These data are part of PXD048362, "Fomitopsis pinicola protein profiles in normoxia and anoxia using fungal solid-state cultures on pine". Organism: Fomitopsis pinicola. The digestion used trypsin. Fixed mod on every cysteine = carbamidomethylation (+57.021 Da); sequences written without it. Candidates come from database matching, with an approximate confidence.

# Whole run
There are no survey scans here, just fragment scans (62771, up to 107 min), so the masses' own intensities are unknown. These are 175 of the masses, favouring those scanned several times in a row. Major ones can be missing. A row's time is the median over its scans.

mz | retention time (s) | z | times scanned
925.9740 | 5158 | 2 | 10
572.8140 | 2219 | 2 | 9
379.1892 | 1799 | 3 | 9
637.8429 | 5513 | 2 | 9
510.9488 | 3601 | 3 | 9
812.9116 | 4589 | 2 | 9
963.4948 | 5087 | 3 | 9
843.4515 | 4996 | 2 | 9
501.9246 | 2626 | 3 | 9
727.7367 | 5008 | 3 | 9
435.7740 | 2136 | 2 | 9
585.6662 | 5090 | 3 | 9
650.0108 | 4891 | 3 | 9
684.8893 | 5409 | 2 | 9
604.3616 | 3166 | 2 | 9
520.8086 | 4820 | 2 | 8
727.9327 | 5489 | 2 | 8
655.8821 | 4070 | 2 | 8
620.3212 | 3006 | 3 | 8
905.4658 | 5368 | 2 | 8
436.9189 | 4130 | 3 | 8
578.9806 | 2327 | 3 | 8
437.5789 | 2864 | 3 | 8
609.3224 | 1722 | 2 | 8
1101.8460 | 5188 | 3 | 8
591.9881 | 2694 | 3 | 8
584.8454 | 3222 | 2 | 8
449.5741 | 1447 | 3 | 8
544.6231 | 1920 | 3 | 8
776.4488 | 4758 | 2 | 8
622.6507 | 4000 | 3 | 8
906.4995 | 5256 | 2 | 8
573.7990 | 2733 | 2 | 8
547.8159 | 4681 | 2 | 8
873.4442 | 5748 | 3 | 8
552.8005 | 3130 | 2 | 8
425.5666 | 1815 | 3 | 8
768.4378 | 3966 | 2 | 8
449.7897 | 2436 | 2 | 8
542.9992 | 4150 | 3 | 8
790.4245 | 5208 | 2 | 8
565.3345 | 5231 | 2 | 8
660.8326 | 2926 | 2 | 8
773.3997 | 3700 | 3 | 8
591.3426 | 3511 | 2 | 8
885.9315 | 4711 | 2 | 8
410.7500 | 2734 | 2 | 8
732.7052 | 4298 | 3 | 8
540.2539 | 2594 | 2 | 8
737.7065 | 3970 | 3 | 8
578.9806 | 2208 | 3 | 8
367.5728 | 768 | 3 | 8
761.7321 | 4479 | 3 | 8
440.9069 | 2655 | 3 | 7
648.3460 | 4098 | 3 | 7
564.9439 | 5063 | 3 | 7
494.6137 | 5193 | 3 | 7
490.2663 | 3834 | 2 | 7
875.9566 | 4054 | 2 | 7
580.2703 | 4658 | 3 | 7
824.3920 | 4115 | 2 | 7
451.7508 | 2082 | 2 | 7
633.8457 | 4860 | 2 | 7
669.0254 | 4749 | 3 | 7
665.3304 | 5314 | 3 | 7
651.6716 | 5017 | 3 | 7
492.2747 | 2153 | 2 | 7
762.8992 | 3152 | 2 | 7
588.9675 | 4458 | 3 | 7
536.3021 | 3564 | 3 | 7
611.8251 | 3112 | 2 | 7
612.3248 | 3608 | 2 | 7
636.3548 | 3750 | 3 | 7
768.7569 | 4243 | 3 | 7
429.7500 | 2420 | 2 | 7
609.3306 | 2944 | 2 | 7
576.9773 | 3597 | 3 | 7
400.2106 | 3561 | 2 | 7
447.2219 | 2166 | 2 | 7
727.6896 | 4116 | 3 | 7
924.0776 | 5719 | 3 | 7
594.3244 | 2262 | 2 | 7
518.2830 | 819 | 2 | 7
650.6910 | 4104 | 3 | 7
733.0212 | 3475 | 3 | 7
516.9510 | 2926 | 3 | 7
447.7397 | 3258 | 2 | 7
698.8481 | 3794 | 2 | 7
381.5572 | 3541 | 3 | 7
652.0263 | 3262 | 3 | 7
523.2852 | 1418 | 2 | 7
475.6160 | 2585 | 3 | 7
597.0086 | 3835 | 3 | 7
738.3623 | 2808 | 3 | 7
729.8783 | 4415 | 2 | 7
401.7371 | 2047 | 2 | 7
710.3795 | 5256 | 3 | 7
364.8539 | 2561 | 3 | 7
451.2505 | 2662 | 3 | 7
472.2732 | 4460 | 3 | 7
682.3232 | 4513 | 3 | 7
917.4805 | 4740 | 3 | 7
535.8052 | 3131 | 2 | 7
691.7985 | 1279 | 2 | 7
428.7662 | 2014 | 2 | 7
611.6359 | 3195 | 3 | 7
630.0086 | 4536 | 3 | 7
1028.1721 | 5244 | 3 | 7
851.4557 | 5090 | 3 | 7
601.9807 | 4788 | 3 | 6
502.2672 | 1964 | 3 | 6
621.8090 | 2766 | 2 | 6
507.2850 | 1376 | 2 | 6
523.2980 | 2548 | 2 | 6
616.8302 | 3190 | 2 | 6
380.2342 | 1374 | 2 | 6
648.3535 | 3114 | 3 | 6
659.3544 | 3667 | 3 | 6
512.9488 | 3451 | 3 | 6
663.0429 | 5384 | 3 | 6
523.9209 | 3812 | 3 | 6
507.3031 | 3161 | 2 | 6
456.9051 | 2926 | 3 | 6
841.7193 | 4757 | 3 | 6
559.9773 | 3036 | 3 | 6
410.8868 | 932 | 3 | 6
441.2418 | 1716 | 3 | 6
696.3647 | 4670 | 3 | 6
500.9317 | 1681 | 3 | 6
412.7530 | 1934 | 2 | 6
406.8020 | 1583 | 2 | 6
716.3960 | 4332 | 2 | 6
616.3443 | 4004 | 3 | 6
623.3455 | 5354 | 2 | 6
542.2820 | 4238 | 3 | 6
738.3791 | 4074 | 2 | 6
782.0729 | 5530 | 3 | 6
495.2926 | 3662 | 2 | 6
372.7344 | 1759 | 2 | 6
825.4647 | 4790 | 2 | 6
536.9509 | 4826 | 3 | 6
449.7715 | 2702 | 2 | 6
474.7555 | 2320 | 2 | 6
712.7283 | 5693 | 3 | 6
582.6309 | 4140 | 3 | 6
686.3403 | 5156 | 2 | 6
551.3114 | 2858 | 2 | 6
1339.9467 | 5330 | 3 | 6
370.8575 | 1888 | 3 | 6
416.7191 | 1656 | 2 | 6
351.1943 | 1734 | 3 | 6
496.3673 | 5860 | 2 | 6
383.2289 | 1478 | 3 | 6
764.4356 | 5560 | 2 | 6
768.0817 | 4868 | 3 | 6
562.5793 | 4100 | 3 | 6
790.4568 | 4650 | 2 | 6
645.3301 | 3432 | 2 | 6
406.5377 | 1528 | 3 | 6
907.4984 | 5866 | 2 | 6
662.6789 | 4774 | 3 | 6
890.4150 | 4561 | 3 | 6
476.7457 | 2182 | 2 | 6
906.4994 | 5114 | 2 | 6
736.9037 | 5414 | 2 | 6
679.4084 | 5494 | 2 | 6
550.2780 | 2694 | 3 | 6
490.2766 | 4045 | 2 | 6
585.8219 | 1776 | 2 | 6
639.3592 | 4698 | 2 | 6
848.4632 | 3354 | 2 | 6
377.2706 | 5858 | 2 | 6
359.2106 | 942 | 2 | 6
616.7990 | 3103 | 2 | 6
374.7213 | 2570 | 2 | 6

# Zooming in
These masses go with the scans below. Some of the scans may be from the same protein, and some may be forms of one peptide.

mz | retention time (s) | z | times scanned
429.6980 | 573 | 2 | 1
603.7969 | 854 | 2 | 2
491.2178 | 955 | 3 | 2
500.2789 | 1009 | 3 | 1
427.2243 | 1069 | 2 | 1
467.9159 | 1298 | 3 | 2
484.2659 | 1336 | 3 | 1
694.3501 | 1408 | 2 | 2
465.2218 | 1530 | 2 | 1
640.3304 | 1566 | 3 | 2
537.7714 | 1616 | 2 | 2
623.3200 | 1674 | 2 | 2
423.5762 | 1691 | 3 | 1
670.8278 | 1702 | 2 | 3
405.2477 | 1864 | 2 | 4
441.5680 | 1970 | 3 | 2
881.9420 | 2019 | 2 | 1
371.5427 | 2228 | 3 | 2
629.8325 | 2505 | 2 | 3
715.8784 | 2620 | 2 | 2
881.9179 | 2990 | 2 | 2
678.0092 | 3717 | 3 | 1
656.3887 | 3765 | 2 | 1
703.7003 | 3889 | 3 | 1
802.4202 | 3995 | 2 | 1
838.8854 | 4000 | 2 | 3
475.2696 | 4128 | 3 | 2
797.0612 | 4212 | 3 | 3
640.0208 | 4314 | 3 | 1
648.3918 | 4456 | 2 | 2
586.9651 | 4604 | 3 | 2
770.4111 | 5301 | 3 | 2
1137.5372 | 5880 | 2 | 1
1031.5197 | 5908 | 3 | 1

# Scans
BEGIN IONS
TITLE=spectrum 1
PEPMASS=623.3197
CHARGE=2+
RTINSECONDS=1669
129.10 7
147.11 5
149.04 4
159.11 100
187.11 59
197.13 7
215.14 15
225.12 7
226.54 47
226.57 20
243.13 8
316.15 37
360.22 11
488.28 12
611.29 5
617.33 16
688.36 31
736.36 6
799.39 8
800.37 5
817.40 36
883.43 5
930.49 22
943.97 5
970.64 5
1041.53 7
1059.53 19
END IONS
Fragment matches: 129.10 is y1-H2O; 147.11 is y1; 159.11 is a2; 187.11 is b2; 215.14 is int(EL-CO); 225.12 is int(EL-H2O); 243.13 is int(EL); 316.15 is b3; 360.22 is y3; 488.28 is y4; 617.33 is y5; 688.36 is y6; 799.39 is y7-H2O; 800.37 is y7-NH3; 817.40 is y7; 930.49 is y8; 1041.53 is y9-H2O; 1059.53 is y9
Top candidate: SVELEAEQNVK - secure
Source protein: Beta-mannosidase B (FOMPIDRAFT_49536, S8EJV5, Fomitopsis schrenkii)

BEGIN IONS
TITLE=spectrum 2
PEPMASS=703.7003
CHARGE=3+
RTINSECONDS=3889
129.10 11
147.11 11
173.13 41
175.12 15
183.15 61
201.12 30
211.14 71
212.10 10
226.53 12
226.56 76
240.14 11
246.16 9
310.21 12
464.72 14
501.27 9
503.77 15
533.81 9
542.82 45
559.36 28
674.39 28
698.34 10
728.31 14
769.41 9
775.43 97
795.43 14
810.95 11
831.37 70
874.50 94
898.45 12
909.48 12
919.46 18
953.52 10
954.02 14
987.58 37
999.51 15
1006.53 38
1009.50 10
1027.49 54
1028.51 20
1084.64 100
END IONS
Fragment matches: 129.10 is y1-H2O; 147.11 is y1; 503.77 is y9++; 795.43 is y7; 909.48 is y8; 919.46 is b8; 1006.53 is y9
Top candidate: ETFKQDVALAPNASTELFK - probable
Source protein: Beta-mannosidase B (FOMPIDRAFT_49536, S8EJV5, Fomitopsis schrenkii)
Apparently also in the isolation window: SLEKDEEPVPLVTDTVIAR (3+), giving 175.12 is y1; 201.12 is b2; 246.16 is y2; 559.36 is y5; 674.39 is y6; 775.43 is y7; 874.50 is y8; 987.58 is y9; 1084.64 is y10

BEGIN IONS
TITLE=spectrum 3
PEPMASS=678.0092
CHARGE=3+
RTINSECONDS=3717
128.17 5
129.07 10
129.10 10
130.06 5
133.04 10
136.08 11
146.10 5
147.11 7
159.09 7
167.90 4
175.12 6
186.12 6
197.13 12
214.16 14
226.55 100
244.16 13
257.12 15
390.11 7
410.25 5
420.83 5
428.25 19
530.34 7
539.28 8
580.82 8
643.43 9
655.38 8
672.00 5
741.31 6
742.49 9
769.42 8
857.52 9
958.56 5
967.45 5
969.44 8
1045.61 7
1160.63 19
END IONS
Fragment matches: 133.04 is immonium C(cam); 175.12 is y1; 214.16 is a2; 390.11 is int(CDN); 530.34 is y4; 580.82 is y10++; 643.43 is y5; 672.00 is precursor-H2O+++; 741.31 is b7-H2O; 742.49 is y6; 857.52 is y7; 958.56 is y8; 1045.61 is y9; 1160.63 is y10
Top candidate: QICDNAGLDSTDVLNKLR - uncertain; QICDNAGIDSTDVLNKLR - uncertain
These differ only by I and L, which have the same mass.
Source protein: T-complex protein 1 subunit eta (FOMPIDRAFT_1022404, S8EJD8, Fomitopsis schrenkii)

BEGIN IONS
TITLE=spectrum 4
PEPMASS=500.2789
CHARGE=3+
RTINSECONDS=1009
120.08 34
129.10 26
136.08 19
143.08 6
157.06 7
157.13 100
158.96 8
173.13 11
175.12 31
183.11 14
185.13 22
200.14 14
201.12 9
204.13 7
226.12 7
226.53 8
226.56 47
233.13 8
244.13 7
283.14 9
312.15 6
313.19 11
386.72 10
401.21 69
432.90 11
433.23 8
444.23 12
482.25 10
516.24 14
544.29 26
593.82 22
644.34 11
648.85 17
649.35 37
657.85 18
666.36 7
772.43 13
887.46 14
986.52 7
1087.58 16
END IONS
Fragment matches: 157.13 is a2; 173.13 is int(VT-CO); 175.12 is y1; 183.11 is int(VT-H2O); 185.13 is b2; 201.12 is int(VT); 244.13 is int(DK); 313.19 is b3; 386.72 is y6++; 401.21 is y3; 444.23 is y7++; 516.24 is y4; 544.29 is y9++; 593.82 is y10++; 644.34 is y5; 648.85 is y11-H2O++; 649.35 is y11-NH3++; 657.85 is y11++; 772.43 is y6; 887.46 is y7; 986.52 is y8; 1087.58 is y9
Top candidate: AIQVTVDKKDPER - secure
Source protein: T-complex protein 1 subunit eta (FOMPIDRAFT_1022404, S8EJD8, Fomitopsis schrenkii)

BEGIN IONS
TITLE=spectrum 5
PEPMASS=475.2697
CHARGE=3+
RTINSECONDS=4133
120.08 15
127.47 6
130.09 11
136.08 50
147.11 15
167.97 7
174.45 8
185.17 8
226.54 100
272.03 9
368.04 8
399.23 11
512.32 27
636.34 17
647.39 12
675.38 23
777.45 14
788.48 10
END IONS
Fragment matches: 120.08 is immonium F; 130.09 is y1-NH3; 136.08 is immonium Y; 147.11 is y1; 399.23 is b3; 512.32 is b4; 636.34 is y5; 647.39 is a5; 675.38 is b5; 788.48 is b6
Top candidate: RLELYLVENFK - secure
Source protein: Beta-mannosidase B (FOMPIDRAFT_49536, S8EJV5, Fomitopsis schrenkii)

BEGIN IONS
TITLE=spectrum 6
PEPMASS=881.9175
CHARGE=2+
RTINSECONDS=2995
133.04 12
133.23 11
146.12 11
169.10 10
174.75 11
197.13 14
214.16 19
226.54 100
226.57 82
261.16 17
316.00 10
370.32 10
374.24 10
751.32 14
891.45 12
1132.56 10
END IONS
Fragment matches: 133.04 is immonium C(cam); 214.16 is a2; 261.16 is y2; 374.24 is y3; 891.45 is y8
Top candidate: QICDNAGLDSTDVLNK - outside chance; QICDNAGIDSTDVLNK - outside chance
These differ only by I and L, which have the same mass.
Source protein: T-complex protein 1 subunit eta (FOMPIDRAFT_1022404, S8EJD8, Fomitopsis schrenkii), if the peptide is right

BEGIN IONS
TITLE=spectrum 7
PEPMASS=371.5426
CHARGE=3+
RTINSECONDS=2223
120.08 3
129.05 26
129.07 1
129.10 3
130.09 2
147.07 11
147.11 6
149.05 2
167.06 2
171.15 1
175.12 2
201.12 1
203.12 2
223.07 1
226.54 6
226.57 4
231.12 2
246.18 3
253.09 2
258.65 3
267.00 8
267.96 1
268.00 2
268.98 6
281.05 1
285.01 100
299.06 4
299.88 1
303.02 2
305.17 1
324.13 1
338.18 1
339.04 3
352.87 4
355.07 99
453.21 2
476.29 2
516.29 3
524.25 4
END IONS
Fragment matches: 129.10 is y1-H2O; 130.09 is y1-NH3; 147.11 is y1; 201.12 is b2; 246.18 is y2; 338.18 is b3; 453.21 is b4; 476.29 is y4; 524.25 is b5
Top candidate: SLHDAIMVVK - probable
Source protein: T-complex protein 1 subunit eta (FOMPIDRAFT_1022404, S8EJD8, Fomitopsis schrenkii)

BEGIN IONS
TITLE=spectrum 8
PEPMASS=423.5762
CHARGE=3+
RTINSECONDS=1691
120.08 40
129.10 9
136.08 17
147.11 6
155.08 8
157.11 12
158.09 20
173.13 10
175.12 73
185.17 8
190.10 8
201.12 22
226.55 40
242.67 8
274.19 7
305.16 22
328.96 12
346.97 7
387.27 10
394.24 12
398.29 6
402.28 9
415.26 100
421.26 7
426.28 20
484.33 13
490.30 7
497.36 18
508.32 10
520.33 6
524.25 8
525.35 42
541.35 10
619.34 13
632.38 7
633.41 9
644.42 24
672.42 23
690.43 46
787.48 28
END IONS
Compared with scan 7, this peptide measures about 156.10 Da heavier. The peaks in common include scan 7's b2 and b5. Shifted by that mass: scan 7's y2 to 402.28 (y3 here).
Fragment matches: 157.11 is y1-H2O; 158.09 is y1-NH3; 173.13 is a2; 175.12 is y1; 201.12 is b2; 242.67 is y4-NH3++; 402.28 is y3; 484.33 is y4-NH3; 524.25 is b5
Top candidate: SLHDAIMVVKR - secure
Source protein: T-complex protein 1 subunit eta (FOMPIDRAFT_1022404, S8EJD8, Fomitopsis schrenkii)
Apparently also in the isolation window: RGLVVFR (2+), giving 421.26 is y3; 426.28 is b4; 525.35 is b5; 633.41 is y5; 672.42 is b6; 690.43 is y6

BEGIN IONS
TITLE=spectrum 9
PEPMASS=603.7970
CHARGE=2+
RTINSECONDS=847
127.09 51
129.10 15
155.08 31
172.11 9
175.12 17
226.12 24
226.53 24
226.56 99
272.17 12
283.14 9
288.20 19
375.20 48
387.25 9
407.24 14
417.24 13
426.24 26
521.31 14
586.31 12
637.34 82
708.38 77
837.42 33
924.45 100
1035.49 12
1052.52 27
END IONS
Fragment matches: 127.09 is a2; 155.08 is b2; 175.12 is y1; 226.12 is int(PQ); 272.17 is y2; 283.14 is b3; 426.24 is y4; 637.34 is y6; 708.38 is y7; 837.42 is y8; 924.45 is y9; 1035.49 is y10-NH3; 1052.52 is y10
Top candidate: GPQSEAPNPGPR - secure
Source protein: T-complex protein 1 subunit eta (FOMPIDRAFT_1022404, S8EJD8, Fomitopsis schrenkii)

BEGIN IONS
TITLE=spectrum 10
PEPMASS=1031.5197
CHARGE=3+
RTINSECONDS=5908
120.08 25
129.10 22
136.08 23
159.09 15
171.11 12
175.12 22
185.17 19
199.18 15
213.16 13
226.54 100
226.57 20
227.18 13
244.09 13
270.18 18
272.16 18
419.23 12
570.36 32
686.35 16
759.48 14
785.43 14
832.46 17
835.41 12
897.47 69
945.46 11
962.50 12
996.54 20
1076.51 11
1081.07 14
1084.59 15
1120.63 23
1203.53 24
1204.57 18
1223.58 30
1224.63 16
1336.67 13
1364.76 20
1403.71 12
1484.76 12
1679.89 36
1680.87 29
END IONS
Fragment matches: 129.10 is y1-H2O; 159.09 is immonium W; 171.11 is b2; 244.09 is int(GDA); 270.18 is b3; 570.36 is y5; 897.47 is y8; 996.54 is y9; 1336.67 is b13-H2O
Top candidate: GLVLDVEGDAAQWSDQAIDLVPDDPQVVK - uncertain
Source protein: Beta-mannosidase B (FOMPIDRAFT_49536, S8EJV5, Fomitopsis schrenkii), if the peptide is right

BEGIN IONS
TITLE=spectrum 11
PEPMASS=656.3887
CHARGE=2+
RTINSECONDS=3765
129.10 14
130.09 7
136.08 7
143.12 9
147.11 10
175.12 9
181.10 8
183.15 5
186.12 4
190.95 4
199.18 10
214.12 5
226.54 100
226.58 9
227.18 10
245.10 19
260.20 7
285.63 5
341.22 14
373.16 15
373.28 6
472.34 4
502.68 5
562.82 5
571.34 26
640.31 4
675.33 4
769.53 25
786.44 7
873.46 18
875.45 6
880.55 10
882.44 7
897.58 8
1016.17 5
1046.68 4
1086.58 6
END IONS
Fragment matches: 129.10 is y1-H2O; 130.09 is y1-NH3; 143.12 is a2; 147.11 is y1; 260.20 is y2; 373.16 is int(PM[Oxidation]Q); 373.28 is y3; 472.34 is y4; 562.82 is y10-NH3++; 571.34 is y10++; 640.31 is b6; 769.53 is y7; 880.55 is y8-NH3; 897.58 is y8
Top candidate: GLPM[Oxidation]QPTVVLLK - secure
Source protein: T-complex protein 1 subunit eta (FOMPIDRAFT_1022404, S8EJD8, Fomitopsis schrenkii)

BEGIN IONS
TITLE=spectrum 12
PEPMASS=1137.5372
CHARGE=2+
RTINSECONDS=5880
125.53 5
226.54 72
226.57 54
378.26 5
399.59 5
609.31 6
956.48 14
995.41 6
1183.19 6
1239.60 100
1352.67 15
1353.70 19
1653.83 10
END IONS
Fragment matches: 609.31 is y5; 956.48 is y8; 1239.60 is y11; 1352.67 is y12
Top candidate: IFCGGSNWIPADSFLTTMTR - uncertain
Source protein: Beta-mannosidase B (FOMPIDRAFT_49536, S8EJV5, Fomitopsis schrenkii), if the peptide is right

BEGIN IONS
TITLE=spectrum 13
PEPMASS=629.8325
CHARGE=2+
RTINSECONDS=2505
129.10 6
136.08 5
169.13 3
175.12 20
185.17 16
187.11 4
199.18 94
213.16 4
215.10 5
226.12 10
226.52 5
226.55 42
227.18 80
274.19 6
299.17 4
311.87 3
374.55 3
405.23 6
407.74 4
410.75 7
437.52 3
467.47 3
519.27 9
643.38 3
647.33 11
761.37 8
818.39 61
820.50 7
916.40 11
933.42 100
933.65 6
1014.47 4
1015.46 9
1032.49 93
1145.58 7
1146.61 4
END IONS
Fragment matches: 175.12 is y1; 185.17 is int(LV-CO); 187.11 is int(VD-CO); 199.18 is a2; 213.16 is int(LV); 215.10 is int(VD); 227.18 is b2; 274.19 is y2; 405.23 is y3; 519.27 is y4; 647.33 is y5; 761.37 is y6; 818.39 is y7; 916.40 is y8-NH3; 933.42 is y8; 1015.46 is y9-NH3; 1032.49 is y9; 1145.58 is y10
Top candidate: LLVDGNQNMVR - secure
Source protein: Beta-mannosidase B (FOMPIDRAFT_49536, S8EJV5, Fomitopsis schrenkii)

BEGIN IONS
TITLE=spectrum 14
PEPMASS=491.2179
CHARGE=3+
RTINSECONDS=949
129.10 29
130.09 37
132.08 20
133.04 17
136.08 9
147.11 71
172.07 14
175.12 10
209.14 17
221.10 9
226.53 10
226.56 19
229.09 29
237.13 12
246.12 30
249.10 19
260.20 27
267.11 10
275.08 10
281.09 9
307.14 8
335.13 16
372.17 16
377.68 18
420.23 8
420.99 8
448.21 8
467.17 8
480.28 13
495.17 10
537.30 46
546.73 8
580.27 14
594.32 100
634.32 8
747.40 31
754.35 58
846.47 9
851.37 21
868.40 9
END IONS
Fragment matches: 133.04 is immonium C(cam); 175.12 is y1; 249.10 is b2-H2O; 267.11 is b2; 546.73 is y9++; 580.27 is y4
Top candidate: EHLGTCGHFEER - probable
Source protein: T-complex protein 1 subunit eta (FOMPIDRAFT_1022404, S8EJD8, Fomitopsis schrenkii)
Apparently also in the isolation window: GGNCGGGYIK (2+), giving 147.11 is y1; 229.09 is b3; 260.20 is y2; 480.28 is y4; 537.30 is y5; 594.32 is y6; 754.35 is y7; 868.40 is y8

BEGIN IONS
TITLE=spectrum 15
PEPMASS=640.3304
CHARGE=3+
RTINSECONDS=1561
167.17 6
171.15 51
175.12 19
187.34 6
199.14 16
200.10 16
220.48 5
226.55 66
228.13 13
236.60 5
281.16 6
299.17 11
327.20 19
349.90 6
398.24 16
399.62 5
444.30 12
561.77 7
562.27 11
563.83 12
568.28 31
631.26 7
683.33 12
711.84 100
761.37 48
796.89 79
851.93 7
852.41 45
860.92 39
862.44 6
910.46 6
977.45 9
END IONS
Fragment matches: 171.15 is a2; 175.12 is y1; 199.14 is b2; 200.10 is int(QA); 228.13 is int(VQ); 299.17 is int(VQA); 327.20 is b3; 398.24 is b4; 444.30 is y3; 561.77 is y9++; 683.33 is y12++; 711.84 is y13++; 761.37 is y14++; 796.89 is y15++; 851.93 is y16-H2O++; 852.41 is y16-NH3++; 860.92 is y16++; 910.46 is y17++; 977.45 is y8-NH3
Top candidate: VVQAVGGSVQSTCSDIRR - secure
Source protein: T-complex protein 1 subunit eta (FOMPIDRAFT_1022404, S8EJD8, Fomitopsis schrenkii)

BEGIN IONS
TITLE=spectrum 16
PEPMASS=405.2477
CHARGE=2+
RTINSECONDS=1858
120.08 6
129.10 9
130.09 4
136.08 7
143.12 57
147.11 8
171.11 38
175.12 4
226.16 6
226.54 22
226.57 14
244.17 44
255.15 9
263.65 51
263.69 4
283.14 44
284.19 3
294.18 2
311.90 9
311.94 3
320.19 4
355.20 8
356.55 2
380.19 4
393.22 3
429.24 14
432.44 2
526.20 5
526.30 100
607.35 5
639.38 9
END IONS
Fragment matches: 129.10 is y1-H2O; 130.09 is y1-NH3; 143.12 is a2; 147.11 is y1; 171.11 is b2; 226.16 is y2-H2O; 244.17 is y2; 263.65 is y5++; 283.14 is int(PGQ); 284.19 is b3; 320.19 is y6++; 355.20 is y3-NH3; 380.19 is int(PGQP); 429.24 is y4; 526.30 is y5; 639.38 is y6
Top candidate: GLLPGQPK - secure
Source protein: Beta-mannosidase B (FOMPIDRAFT_49536, S8EJV5, Fomitopsis schrenkii)

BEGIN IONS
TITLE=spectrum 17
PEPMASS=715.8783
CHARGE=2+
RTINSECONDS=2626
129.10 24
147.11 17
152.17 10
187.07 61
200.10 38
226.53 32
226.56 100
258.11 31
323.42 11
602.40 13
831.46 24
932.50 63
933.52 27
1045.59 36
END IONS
Fragment matches: 129.10 is y1-H2O; 147.11 is y1; 187.07 is b2; 200.10 is int(AQ); 258.11 is b3; 602.40 is y6; 831.46 is y8; 932.50 is y9; 1045.59 is y10
Top candidate: GEAQITNDGATILK - secure
Source protein: T-complex protein 1 subunit eta (FOMPIDRAFT_1022404, S8EJD8, Fomitopsis schrenkii)

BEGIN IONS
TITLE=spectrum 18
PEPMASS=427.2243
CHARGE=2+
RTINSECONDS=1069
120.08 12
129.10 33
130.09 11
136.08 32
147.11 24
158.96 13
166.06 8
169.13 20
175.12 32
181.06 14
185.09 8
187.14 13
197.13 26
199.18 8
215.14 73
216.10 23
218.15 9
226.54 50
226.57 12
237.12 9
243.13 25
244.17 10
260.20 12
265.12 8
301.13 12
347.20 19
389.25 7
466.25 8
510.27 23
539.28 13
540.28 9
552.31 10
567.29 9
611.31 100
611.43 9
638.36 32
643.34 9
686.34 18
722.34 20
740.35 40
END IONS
Fragment matches: 136.08 is immonium Y; 175.12 is y1; 215.14 is a2; 243.13 is b2; 347.20 is y3; 510.27 is y4; 611.31 is y5; 722.34 is y6-H2O; 740.35 is y6
Top candidate: LETYTAR - probable
Source protein: Beta-mannosidase B (FOMPIDRAFT_49536, S8EJV5, Fomitopsis schrenkii)

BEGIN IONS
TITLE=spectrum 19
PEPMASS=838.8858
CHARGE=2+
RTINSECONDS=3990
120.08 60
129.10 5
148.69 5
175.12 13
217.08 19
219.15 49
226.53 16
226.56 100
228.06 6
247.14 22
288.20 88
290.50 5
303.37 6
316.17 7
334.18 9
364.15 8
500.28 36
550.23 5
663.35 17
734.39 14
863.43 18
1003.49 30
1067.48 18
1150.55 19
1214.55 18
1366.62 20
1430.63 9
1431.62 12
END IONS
Fragment matches: 120.08 is immonium F; 175.12 is y1; 217.08 is int(SE); 219.15 is a2; 247.14 is b2; 288.20 is y2; 316.17 is b3-H2O; 334.18 is b3; 364.15 is int(SEF); 500.28 is y4; 663.35 is y5; 734.39 is y6; 863.43 is y7; 1003.49 is y9-CH4SO; 1067.48 is y9; 1214.55 is y10; 1366.62 is y12-CH4SO; 1430.63 is y12; 1431.62 is y12 13C
Top candidate: FVSEFGM[Oxidation]EAYPDIR - secure
Source protein: Beta-mannosidase B (FOMPIDRAFT_49536, S8EJV5, Fomitopsis schrenkii)

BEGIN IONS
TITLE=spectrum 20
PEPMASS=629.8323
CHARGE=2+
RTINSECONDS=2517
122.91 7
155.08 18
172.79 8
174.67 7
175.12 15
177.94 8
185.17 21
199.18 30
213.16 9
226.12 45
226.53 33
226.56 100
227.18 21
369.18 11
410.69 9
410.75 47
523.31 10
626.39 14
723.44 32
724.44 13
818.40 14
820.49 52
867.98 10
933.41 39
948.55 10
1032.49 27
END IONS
Same precursor as scan 13 and at about the same time. Shared peaks include that scan's b2, y1, y7, y8 and y9.
Fragment matches: 175.12 is y1; 199.18 is a2; 227.18 is b2; 818.40 is y7; 933.41 is y8; 1032.49 is y9
Top candidate: LLVDGNQNMVR - probable
Source protein: Beta-mannosidase B (FOMPIDRAFT_49536, S8EJV5, Fomitopsis schrenkii)

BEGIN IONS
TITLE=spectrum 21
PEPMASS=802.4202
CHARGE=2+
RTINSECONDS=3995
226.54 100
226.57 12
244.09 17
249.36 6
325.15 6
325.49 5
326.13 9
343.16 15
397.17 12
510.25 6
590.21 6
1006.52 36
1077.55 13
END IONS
Fragment matches: 244.09 is b2; 325.15 is b3-H2O; 326.13 is b3-NH3; 343.16 is b3; 397.17 is b4-NH3; 510.25 is b5-NH3; 1006.52 is y9; 1077.55 is y10
Top candidate: QDVALAPNASTELFK - probable
Source protein: Beta-mannosidase B (FOMPIDRAFT_49536, S8EJV5, Fomitopsis schrenkii)

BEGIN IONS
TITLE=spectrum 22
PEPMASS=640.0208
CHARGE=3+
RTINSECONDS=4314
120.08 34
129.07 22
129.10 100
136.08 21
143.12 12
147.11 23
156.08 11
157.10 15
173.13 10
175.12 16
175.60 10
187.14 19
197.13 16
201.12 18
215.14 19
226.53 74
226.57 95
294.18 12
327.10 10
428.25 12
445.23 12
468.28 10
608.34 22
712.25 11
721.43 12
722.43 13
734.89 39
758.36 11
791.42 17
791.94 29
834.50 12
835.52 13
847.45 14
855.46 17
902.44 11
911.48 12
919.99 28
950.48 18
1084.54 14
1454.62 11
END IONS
Fragment matches: 120.08 is immonium F; 129.10 is y1-H2O; 147.11 is y1; 294.18 is y2; 608.34 is y6; 721.43 is y7; 834.50 is y8; 1084.54 is b11
Top candidate: KIPGGGMQDSLLISGVAFK - probable
Source protein: T-complex protein 1 subunit eta (FOMPIDRAFT_1022404, S8EJD8, Fomitopsis schrenkii)

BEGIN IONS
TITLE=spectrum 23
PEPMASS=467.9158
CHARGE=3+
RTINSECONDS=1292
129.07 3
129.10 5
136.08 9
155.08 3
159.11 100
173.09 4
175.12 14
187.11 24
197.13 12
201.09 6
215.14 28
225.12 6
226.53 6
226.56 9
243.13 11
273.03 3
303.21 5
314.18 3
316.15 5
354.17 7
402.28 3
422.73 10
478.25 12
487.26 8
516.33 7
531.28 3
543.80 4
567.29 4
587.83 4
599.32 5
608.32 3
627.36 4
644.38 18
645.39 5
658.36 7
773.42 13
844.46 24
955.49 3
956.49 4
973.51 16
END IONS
Against scan 1, the neutral mass is about 156.10 Da heavier. Recurring here: that scan's b2 and b3. Shifted by that mass: scan 1's y1 to 303.21 (y2 here), y3 to 516.33 (y4 here), y4 to 644.38 (y5 here), y5 to 773.42 (y6 here), y6 to 844.46 (y7 here).
Fragment matches: 159.11 is a2; 173.09 is int(EA-CO); 175.12 is y1; 187.11 is b2; 201.09 is int(EA); 215.14 is int(EL-CO); 225.12 is int(EL-H2O); 243.13 is int(EL); 303.21 is y2; 314.18 is y5-NH3++; 316.15 is b3; 402.28 is y3; 422.73 is y7++; 478.25 is y8-H2O++; 487.26 is y8++; 516.33 is y4; 543.80 is y9++; 599.32 is y10-H2O++; 608.32 is y10++; 627.36 is y5-NH3; 644.38 is y5; 773.42 is y6; 844.46 is y7; 955.49 is y8-H2O; 956.49 is y8-H2O 13C; 973.51 is y8
Top candidate: SVELEAEQNVKR - secure
Source protein: Beta-mannosidase B (FOMPIDRAFT_49536, S8EJV5, Fomitopsis schrenkii)

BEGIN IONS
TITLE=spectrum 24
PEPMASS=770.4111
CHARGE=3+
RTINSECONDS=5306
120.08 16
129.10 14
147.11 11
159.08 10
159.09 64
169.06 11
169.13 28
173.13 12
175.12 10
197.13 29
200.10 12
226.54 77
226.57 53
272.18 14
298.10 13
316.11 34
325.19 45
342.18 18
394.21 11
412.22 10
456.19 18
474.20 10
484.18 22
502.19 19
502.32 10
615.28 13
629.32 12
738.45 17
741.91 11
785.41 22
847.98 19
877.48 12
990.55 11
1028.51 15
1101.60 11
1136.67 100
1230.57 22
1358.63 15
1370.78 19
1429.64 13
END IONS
Fragment matches: 120.08 is immonium F; 129.10 is y1-H2O; 147.11 is y1; 159.08 is a2; 159.09 is immonium W; 169.06 is b2-H2O; 169.13 is int(PV-CO); 197.13 is int(PV); 298.10 is b3-H2O; 316.11 is b3; 325.19 is int(PVQ); 412.22 is int(PVQS); 474.20 is a4; 484.18 is b4-H2O; 502.19 is b4; 502.32 is y4; 615.28 is b5; 738.45 is y6; 847.98 is y15++; 1136.67 is y10
Top candidate: EGEWIPVQSFPTTVHVELLK - probable
Source protein: Beta-mannosidase B (FOMPIDRAFT_49536, S8EJV5, Fomitopsis schrenkii)

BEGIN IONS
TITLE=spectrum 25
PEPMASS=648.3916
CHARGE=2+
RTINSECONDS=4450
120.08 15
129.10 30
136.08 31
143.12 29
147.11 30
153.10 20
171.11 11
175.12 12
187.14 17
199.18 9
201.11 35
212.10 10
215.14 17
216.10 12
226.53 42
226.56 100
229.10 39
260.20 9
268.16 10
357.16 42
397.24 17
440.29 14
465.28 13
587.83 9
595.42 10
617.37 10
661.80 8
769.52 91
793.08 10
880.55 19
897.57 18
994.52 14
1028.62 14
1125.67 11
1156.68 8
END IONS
Compared with scan 11, the neutral mass is about 15.99 Da lighter. Shared peaks include scan 11's y1, y2, y7 and y8.
Fragment matches: 129.10 is y1-H2O; 143.12 is a2; 147.11 is y1; 153.10 is b2-H2O; 171.11 is b2; 260.20 is y2; 268.16 is b3; 357.16 is int(PMQ); 397.24 is int(PTVV); 440.29 is y8-H2O++; 769.52 is y7; 880.55 is y8-NH3; 897.57 is y8; 1028.62 is y9; 1125.67 is y10
Top candidate: GLPMQPTVVLLK - secure
Source protein: T-complex protein 1 subunit eta (FOMPIDRAFT_1022404, S8EJD8, Fomitopsis schrenkii)

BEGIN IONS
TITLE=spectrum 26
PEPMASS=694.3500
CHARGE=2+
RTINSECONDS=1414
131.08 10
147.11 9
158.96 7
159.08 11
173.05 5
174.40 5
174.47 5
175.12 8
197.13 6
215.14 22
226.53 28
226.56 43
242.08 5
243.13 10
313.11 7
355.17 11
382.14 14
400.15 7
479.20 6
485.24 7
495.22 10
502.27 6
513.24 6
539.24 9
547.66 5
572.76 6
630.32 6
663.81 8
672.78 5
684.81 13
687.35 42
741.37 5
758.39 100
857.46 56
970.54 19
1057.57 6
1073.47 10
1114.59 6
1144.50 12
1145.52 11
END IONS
Fragment matches: 131.08 is a2; 159.08 is b2; 173.05 is int(DG); 175.12 is y1; 313.11 is b4-H2O; 400.15 is b5-H2O; 485.24 is y4-NH3; 502.27 is y4; 687.35 is y6; 758.39 is y7; 857.46 is y8; 970.54 is y9; 1057.57 is y10; 1114.59 is y11
Top candidate: SADGSLVAGQNNVR - secure
Source protein: Beta-mannosidase B (FOMPIDRAFT_49536, S8EJV5, Fomitopsis schrenkii)

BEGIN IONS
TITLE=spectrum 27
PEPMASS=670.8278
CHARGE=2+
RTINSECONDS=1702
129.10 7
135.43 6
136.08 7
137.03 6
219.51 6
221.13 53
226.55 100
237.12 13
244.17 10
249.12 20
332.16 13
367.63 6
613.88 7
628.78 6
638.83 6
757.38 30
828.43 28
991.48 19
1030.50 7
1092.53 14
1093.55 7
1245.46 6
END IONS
Fragment matches: 129.10 is y1-H2O; 136.08 is immonium Y; 221.13 is a2; 244.17 is y2; 249.12 is b2; 332.16 is b3-H2O; 757.38 is y7; 828.43 is y8; 991.48 is y9; 1092.53 is y10
Top candidate: TFTYAGAEQQPK - probable
Source protein: T-complex protein 1 subunit eta (FOMPIDRAFT_1022404, S8EJD8, Fomitopsis schrenkii)

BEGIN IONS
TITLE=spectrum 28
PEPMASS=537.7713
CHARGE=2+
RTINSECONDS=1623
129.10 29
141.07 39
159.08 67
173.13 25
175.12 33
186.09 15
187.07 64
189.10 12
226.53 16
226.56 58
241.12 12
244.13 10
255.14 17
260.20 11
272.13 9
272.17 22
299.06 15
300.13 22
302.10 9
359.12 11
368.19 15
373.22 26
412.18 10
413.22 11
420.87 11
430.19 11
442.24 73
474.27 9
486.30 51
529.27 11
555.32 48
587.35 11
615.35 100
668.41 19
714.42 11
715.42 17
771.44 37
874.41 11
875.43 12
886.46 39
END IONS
Fragment matches: 175.12 is y1; 272.13 is y2-H2O; 474.27 is y4; 587.35 is y5; 715.42 is y6; 875.43 is y7
Top candidate: QACQLALDR - probable
Source protein: T-complex protein 1 subunit eta (FOMPIDRAFT_1022404, S8EJD8, Fomitopsis schrenkii)
Apparently also in the isolation window: GEDGVEITPR (2+), giving 187.07 is b2; 272.17 is y2; 302.10 is b3; 359.12 is b4; 373.22 is y3; 486.30 is y4; 615.35 is y5; 714.42 is y6; 771.44 is y7; 886.46 is y8

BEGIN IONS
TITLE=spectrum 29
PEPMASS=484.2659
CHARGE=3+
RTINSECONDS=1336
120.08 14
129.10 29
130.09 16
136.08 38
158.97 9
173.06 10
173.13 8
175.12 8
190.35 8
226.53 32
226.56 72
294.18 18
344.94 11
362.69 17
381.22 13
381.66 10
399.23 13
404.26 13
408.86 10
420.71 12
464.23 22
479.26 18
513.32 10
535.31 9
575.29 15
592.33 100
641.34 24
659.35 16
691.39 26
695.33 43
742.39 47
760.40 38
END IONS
Fragment matches: 129.10 is y1-H2O; 130.09 is y1-NH3; 136.08 is immonium Y; 381.22 is b3-H2O; 399.23 is b3; 404.26 is y3; 479.26 is b4-NH3; 535.31 is y4; 575.29 is y5-NH3; 592.33 is y5; 641.34 is b5-H2O; 659.35 is b5; 691.39 is y6; 742.39 is b6-H2O; 760.40 is b6
Top candidate: ELRPYTVGMTRK - secure
Source protein: Beta-mannosidase B (FOMPIDRAFT_49536, S8EJV5, Fomitopsis schrenkii)

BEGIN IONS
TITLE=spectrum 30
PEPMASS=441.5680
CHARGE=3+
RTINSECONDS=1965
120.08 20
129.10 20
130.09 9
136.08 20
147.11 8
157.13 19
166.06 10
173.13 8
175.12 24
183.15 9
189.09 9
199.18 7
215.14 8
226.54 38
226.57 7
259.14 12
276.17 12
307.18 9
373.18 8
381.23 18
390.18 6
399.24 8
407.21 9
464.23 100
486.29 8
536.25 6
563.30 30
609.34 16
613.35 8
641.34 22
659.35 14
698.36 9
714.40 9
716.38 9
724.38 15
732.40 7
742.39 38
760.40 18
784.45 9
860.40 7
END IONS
Against scan 29, this peptide measures about 128.09 Da lighter. Recurring here: that scan's b3, b5 and b6. Moved by the same mass: that scan's y3 to 276.17 (y2 here), y4 to 407.21 (y3 here), y5 to 464.23 (y4 here), y6 to 563.30 (y5 here).
Fragment matches: 136.08 is immonium Y; 175.12 is y1; 215.14 is a2; 259.14 is y2-NH3; 276.17 is y2; 381.23 is b3-H2O; 399.24 is b3; 407.21 is y3; 464.23 is y4; 563.30 is y5; 641.34 is b5-H2O; 659.35 is b5; 732.40 is a6; 742.39 is b6-H2O; 760.40 is b6
Top candidate: ELRPYTVGMTR - secure
Source protein: Beta-mannosidase B (FOMPIDRAFT_49536, S8EJV5, Fomitopsis schrenkii)

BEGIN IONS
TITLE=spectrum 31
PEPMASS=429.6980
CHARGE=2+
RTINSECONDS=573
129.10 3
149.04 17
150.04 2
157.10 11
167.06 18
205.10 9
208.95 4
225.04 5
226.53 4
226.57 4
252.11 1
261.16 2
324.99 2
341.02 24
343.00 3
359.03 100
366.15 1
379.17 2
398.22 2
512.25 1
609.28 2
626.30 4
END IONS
Fragment matches: 129.10 is y1-H2O; 205.10 is a2; 261.16 is y2; 379.17 is y6++; 398.22 is y3; 512.25 is y4; 609.28 is y5-NH3; 626.30 is y5
Top candidate: TMNNHNK - probable
Source protein: Beta-mannosidase B (FOMPIDRAFT_49536, S8EJV5, Fomitopsis schrenkii)

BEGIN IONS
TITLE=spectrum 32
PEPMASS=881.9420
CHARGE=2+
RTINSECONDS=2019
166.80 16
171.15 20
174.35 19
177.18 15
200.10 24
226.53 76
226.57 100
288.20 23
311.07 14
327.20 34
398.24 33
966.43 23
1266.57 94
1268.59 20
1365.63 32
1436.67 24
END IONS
Relative to scan 15, the neutral mass is about 156.10 Da lighter. Shared peaks include that scan's b3 and b4. Moved by the same mass: that scan's y3 to 288.20 (y2 here).
Fragment matches: 171.15 is a2; 200.10 is int(QA); 288.20 is y2; 327.20 is b3; 398.24 is b4; 966.43 is y8; 1266.57 is y12; 1365.63 is y13; 1436.67 is y14
Top candidate: VVQAVGGSVQSTCSDIR - probable
Source protein: T-complex protein 1 subunit eta (FOMPIDRAFT_1022404, S8EJD8, Fomitopsis schrenkii)

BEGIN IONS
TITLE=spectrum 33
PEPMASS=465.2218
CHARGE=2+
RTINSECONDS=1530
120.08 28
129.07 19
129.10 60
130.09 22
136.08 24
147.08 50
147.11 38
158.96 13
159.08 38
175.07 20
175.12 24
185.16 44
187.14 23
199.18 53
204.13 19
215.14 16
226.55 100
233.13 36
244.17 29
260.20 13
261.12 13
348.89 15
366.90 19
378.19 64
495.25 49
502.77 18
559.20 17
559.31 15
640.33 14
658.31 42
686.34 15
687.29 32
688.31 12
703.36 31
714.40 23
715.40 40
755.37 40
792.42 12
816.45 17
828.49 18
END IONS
Fragment matches: 120.08 is immonium F; 129.10 is y1-H2O; 130.09 is y1-NH3; 136.08 is immonium Y; 147.08 is a2; 147.11 is y1; 175.07 is b2; 204.13 is y2; 378.19 is y7++; 495.25 is y5; 658.31 is y6; 755.37 is y7
Top candidate: SSPYSGFGK - secure
Source protein: Beta-mannosidase B (FOMPIDRAFT_49536, S8EJV5, Fomitopsis schrenkii)

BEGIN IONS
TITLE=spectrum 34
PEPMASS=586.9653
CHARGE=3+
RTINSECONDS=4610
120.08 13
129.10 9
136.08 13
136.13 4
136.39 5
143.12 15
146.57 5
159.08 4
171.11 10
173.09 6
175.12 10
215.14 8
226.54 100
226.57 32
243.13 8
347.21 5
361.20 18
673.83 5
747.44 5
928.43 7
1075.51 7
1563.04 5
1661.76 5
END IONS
Fragment matches: 120.08 is immonium F; 143.12 is a2; 171.11 is b2; 175.12 is y1; 361.20 is y2; 673.83 is y11++; 928.43 is y7; 1075.51 is y8
Top candidate: AVLEVTAFDLHSDWR - probable
Source protein: Beta-mannosidase B (FOMPIDRAFT_49536, S8EJV5, Fomitopsis schrenkii)

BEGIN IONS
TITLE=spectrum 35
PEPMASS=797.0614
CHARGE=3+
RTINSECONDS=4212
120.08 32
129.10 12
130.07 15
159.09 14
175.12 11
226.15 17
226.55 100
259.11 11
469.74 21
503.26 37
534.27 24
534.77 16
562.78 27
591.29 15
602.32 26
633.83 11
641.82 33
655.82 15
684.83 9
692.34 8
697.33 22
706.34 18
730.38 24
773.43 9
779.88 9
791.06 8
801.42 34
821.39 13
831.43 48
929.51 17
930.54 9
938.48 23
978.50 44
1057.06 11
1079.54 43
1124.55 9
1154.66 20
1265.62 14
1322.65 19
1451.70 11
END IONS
Fragment matches: 120.08 is immonium F; 159.09 is immonium W; 175.12 is y1; 259.11 is b2-H2O; 469.74 is b8++; 503.26 is y5; 534.27 is b9++; 562.78 is b10++; 591.29 is b5; 602.32 is y6; 655.82 is b11++; 697.33 is b12-H2O++; 706.34 is b12++; 730.38 is y7; 773.43 is a7; 779.88 is b13++; 791.06 is precursor-H2O+++; 801.42 is b7; 821.39 is b14-H2O++; 831.43 is y8; 938.48 is b8; 978.50 is y9; 1079.54 is y10; 1124.55 is b10; 1265.62 is y11; 1322.65 is y12; 1451.70 is y13
Top candidate: [Acetyl]-SFASRPLHEGWTFTQVGEAAR - secure
Source protein: Beta-mannosidase B (FOMPIDRAFT_49536, S8EJV5, Fomitopsis schrenkii)

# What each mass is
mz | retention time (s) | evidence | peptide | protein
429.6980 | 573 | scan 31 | TMNNHNK | Beta-mannosidase B (S8EJV5)
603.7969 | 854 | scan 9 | GPQSEAPNPGPR | T-complex protein 1 subunit eta (S8EJD8)
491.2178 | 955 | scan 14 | EHLGTCGHFEER | T-complex protein 1 subunit eta (S8EJD8)
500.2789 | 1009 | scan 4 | AIQVTVDKKDPER | T-complex protein 1 subunit eta (S8EJD8)
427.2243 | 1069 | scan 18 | LETYTAR | Beta-mannosidase B (S8EJV5)
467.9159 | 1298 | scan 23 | SVELEAEQNVKR | Beta-mannosidase B (S8EJV5)
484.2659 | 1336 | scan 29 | ELRPYTVGMTRK | Beta-mannosidase B (S8EJV5)
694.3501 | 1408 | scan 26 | SADGSLVAGQNNVR | Beta-mannosidase B (S8EJV5)
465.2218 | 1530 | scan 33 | SSPYSGFGK | Beta-mannosidase B (S8EJV5)
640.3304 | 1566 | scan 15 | VVQAVGGSVQSTCSDIRR | T-complex protein 1 subunit eta (S8EJD8)
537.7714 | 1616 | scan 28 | QACQLALDR | T-complex protein 1 subunit eta (S8EJD8)
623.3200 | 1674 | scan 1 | SVELEAEQNVK | Beta-mannosidase B (S8EJV5)
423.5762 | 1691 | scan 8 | SLHDAIMVVKR | T-complex protein 1 subunit eta (S8EJD8)
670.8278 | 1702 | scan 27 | TFTYAGAEQQPK | T-complex protein 1 subunit eta (S8EJD8)
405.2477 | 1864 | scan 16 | GLLPGQPK | Beta-mannosidase B (S8EJV5)
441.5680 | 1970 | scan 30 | ELRPYTVGMTR | Beta-mannosidase B (S8EJV5)
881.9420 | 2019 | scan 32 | VVQAVGGSVQSTCSDIR | T-complex protein 1 subunit eta (S8EJD8)
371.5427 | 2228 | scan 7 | SLHDAIMVVK | T-complex protein 1 subunit eta (S8EJD8)
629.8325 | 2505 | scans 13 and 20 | LLVDGNQNMVR | Beta-mannosidase B (S8EJV5)
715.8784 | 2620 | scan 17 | GEAQITNDGATILK | T-complex protein 1 subunit eta (S8EJD8)
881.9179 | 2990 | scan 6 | QICDNAGLDSTDVLNK (only a guess) | T-complex protein 1 subunit eta (S8EJD8), if the peptide is right
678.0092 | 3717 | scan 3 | QICDNAGLDSTDVLNKLR (I or L uncertain) | T-complex protein 1 subunit eta (S8EJD8)
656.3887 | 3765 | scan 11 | GLPM[Oxidation]QPTVVLLK | T-complex protein 1 subunit eta (S8EJD8)
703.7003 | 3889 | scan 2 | ETFKQDVALAPNASTELFK | Beta-mannosidase B (S8EJV5)
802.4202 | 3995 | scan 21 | QDVALAPNASTELFK | Beta-mannosidase B (S8EJV5)
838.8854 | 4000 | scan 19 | FVSEFGM[Oxidation]EAYPDIR | Beta-mannosidase B (S8EJV5)
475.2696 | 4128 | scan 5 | RLELYLVENFK | Beta-mannosidase B (S8EJV5)
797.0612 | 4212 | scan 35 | [Acetyl]-SFASRPLHEGWTFTQVGEAAR | Beta-mannosidase B (S8EJV5)
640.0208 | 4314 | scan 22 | KIPGGGMQDSLLISGVAFK | T-complex protein 1 subunit eta (S8EJD8)
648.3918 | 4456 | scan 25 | GLPMQPTVVLLK | T-complex protein 1 subunit eta (S8EJD8)
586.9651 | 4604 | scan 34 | AVLEVTAFDLHSDWR | Beta-mannosidase B (S8EJV5)
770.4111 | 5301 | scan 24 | EGEWIPVQSFPTTVHVELLK | Beta-mannosidase B (S8EJV5)
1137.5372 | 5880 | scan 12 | IFCGGSNWIPADSFLTTMTR (uncertain) | Beta-mannosidase B (S8EJV5), if the peptide is right
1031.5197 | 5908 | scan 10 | GLVLDVEGDAAQWSDQAIDLVPDDPQVVK (uncertain) | Beta-mannosidase B (S8EJV5), if the peptide is right

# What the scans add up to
- Scans 1, 2, 5, 13, 16, 18, 19, 20, 21, 23, 24, 26, 29, 30, 31, 33, 34 and 35: 17 peptides of Beta-mannosidase B (FOMPIDRAFT_49536, S8EJV5, Fomitopsis schrenkii). These scans cover residues 2-22, 27-46, 192-198, 236-249, 358-368, 422-433, 499-507, 540-553, 572-578, 585-595, 670-681 and 715-756 of its 872 residues. Scans 10 and 12 may belong here too.
- Scans 3, 4, 7, 8, 9, 11, 14, 15, 17, 22, 25, 27, 28 and 32: 13 peptides of T-complex protein 1 subunit eta (FOMPIDRAFT_1022404, S8EJD8, Fomitopsis schrenkii). These scans cover residues 4-15, 59-72, 132-140, 143-155, 205-223, 225-236, 328-357, 394-404, 454-471 and 529-540 of its 560 residues. Scan 6 may belong here too.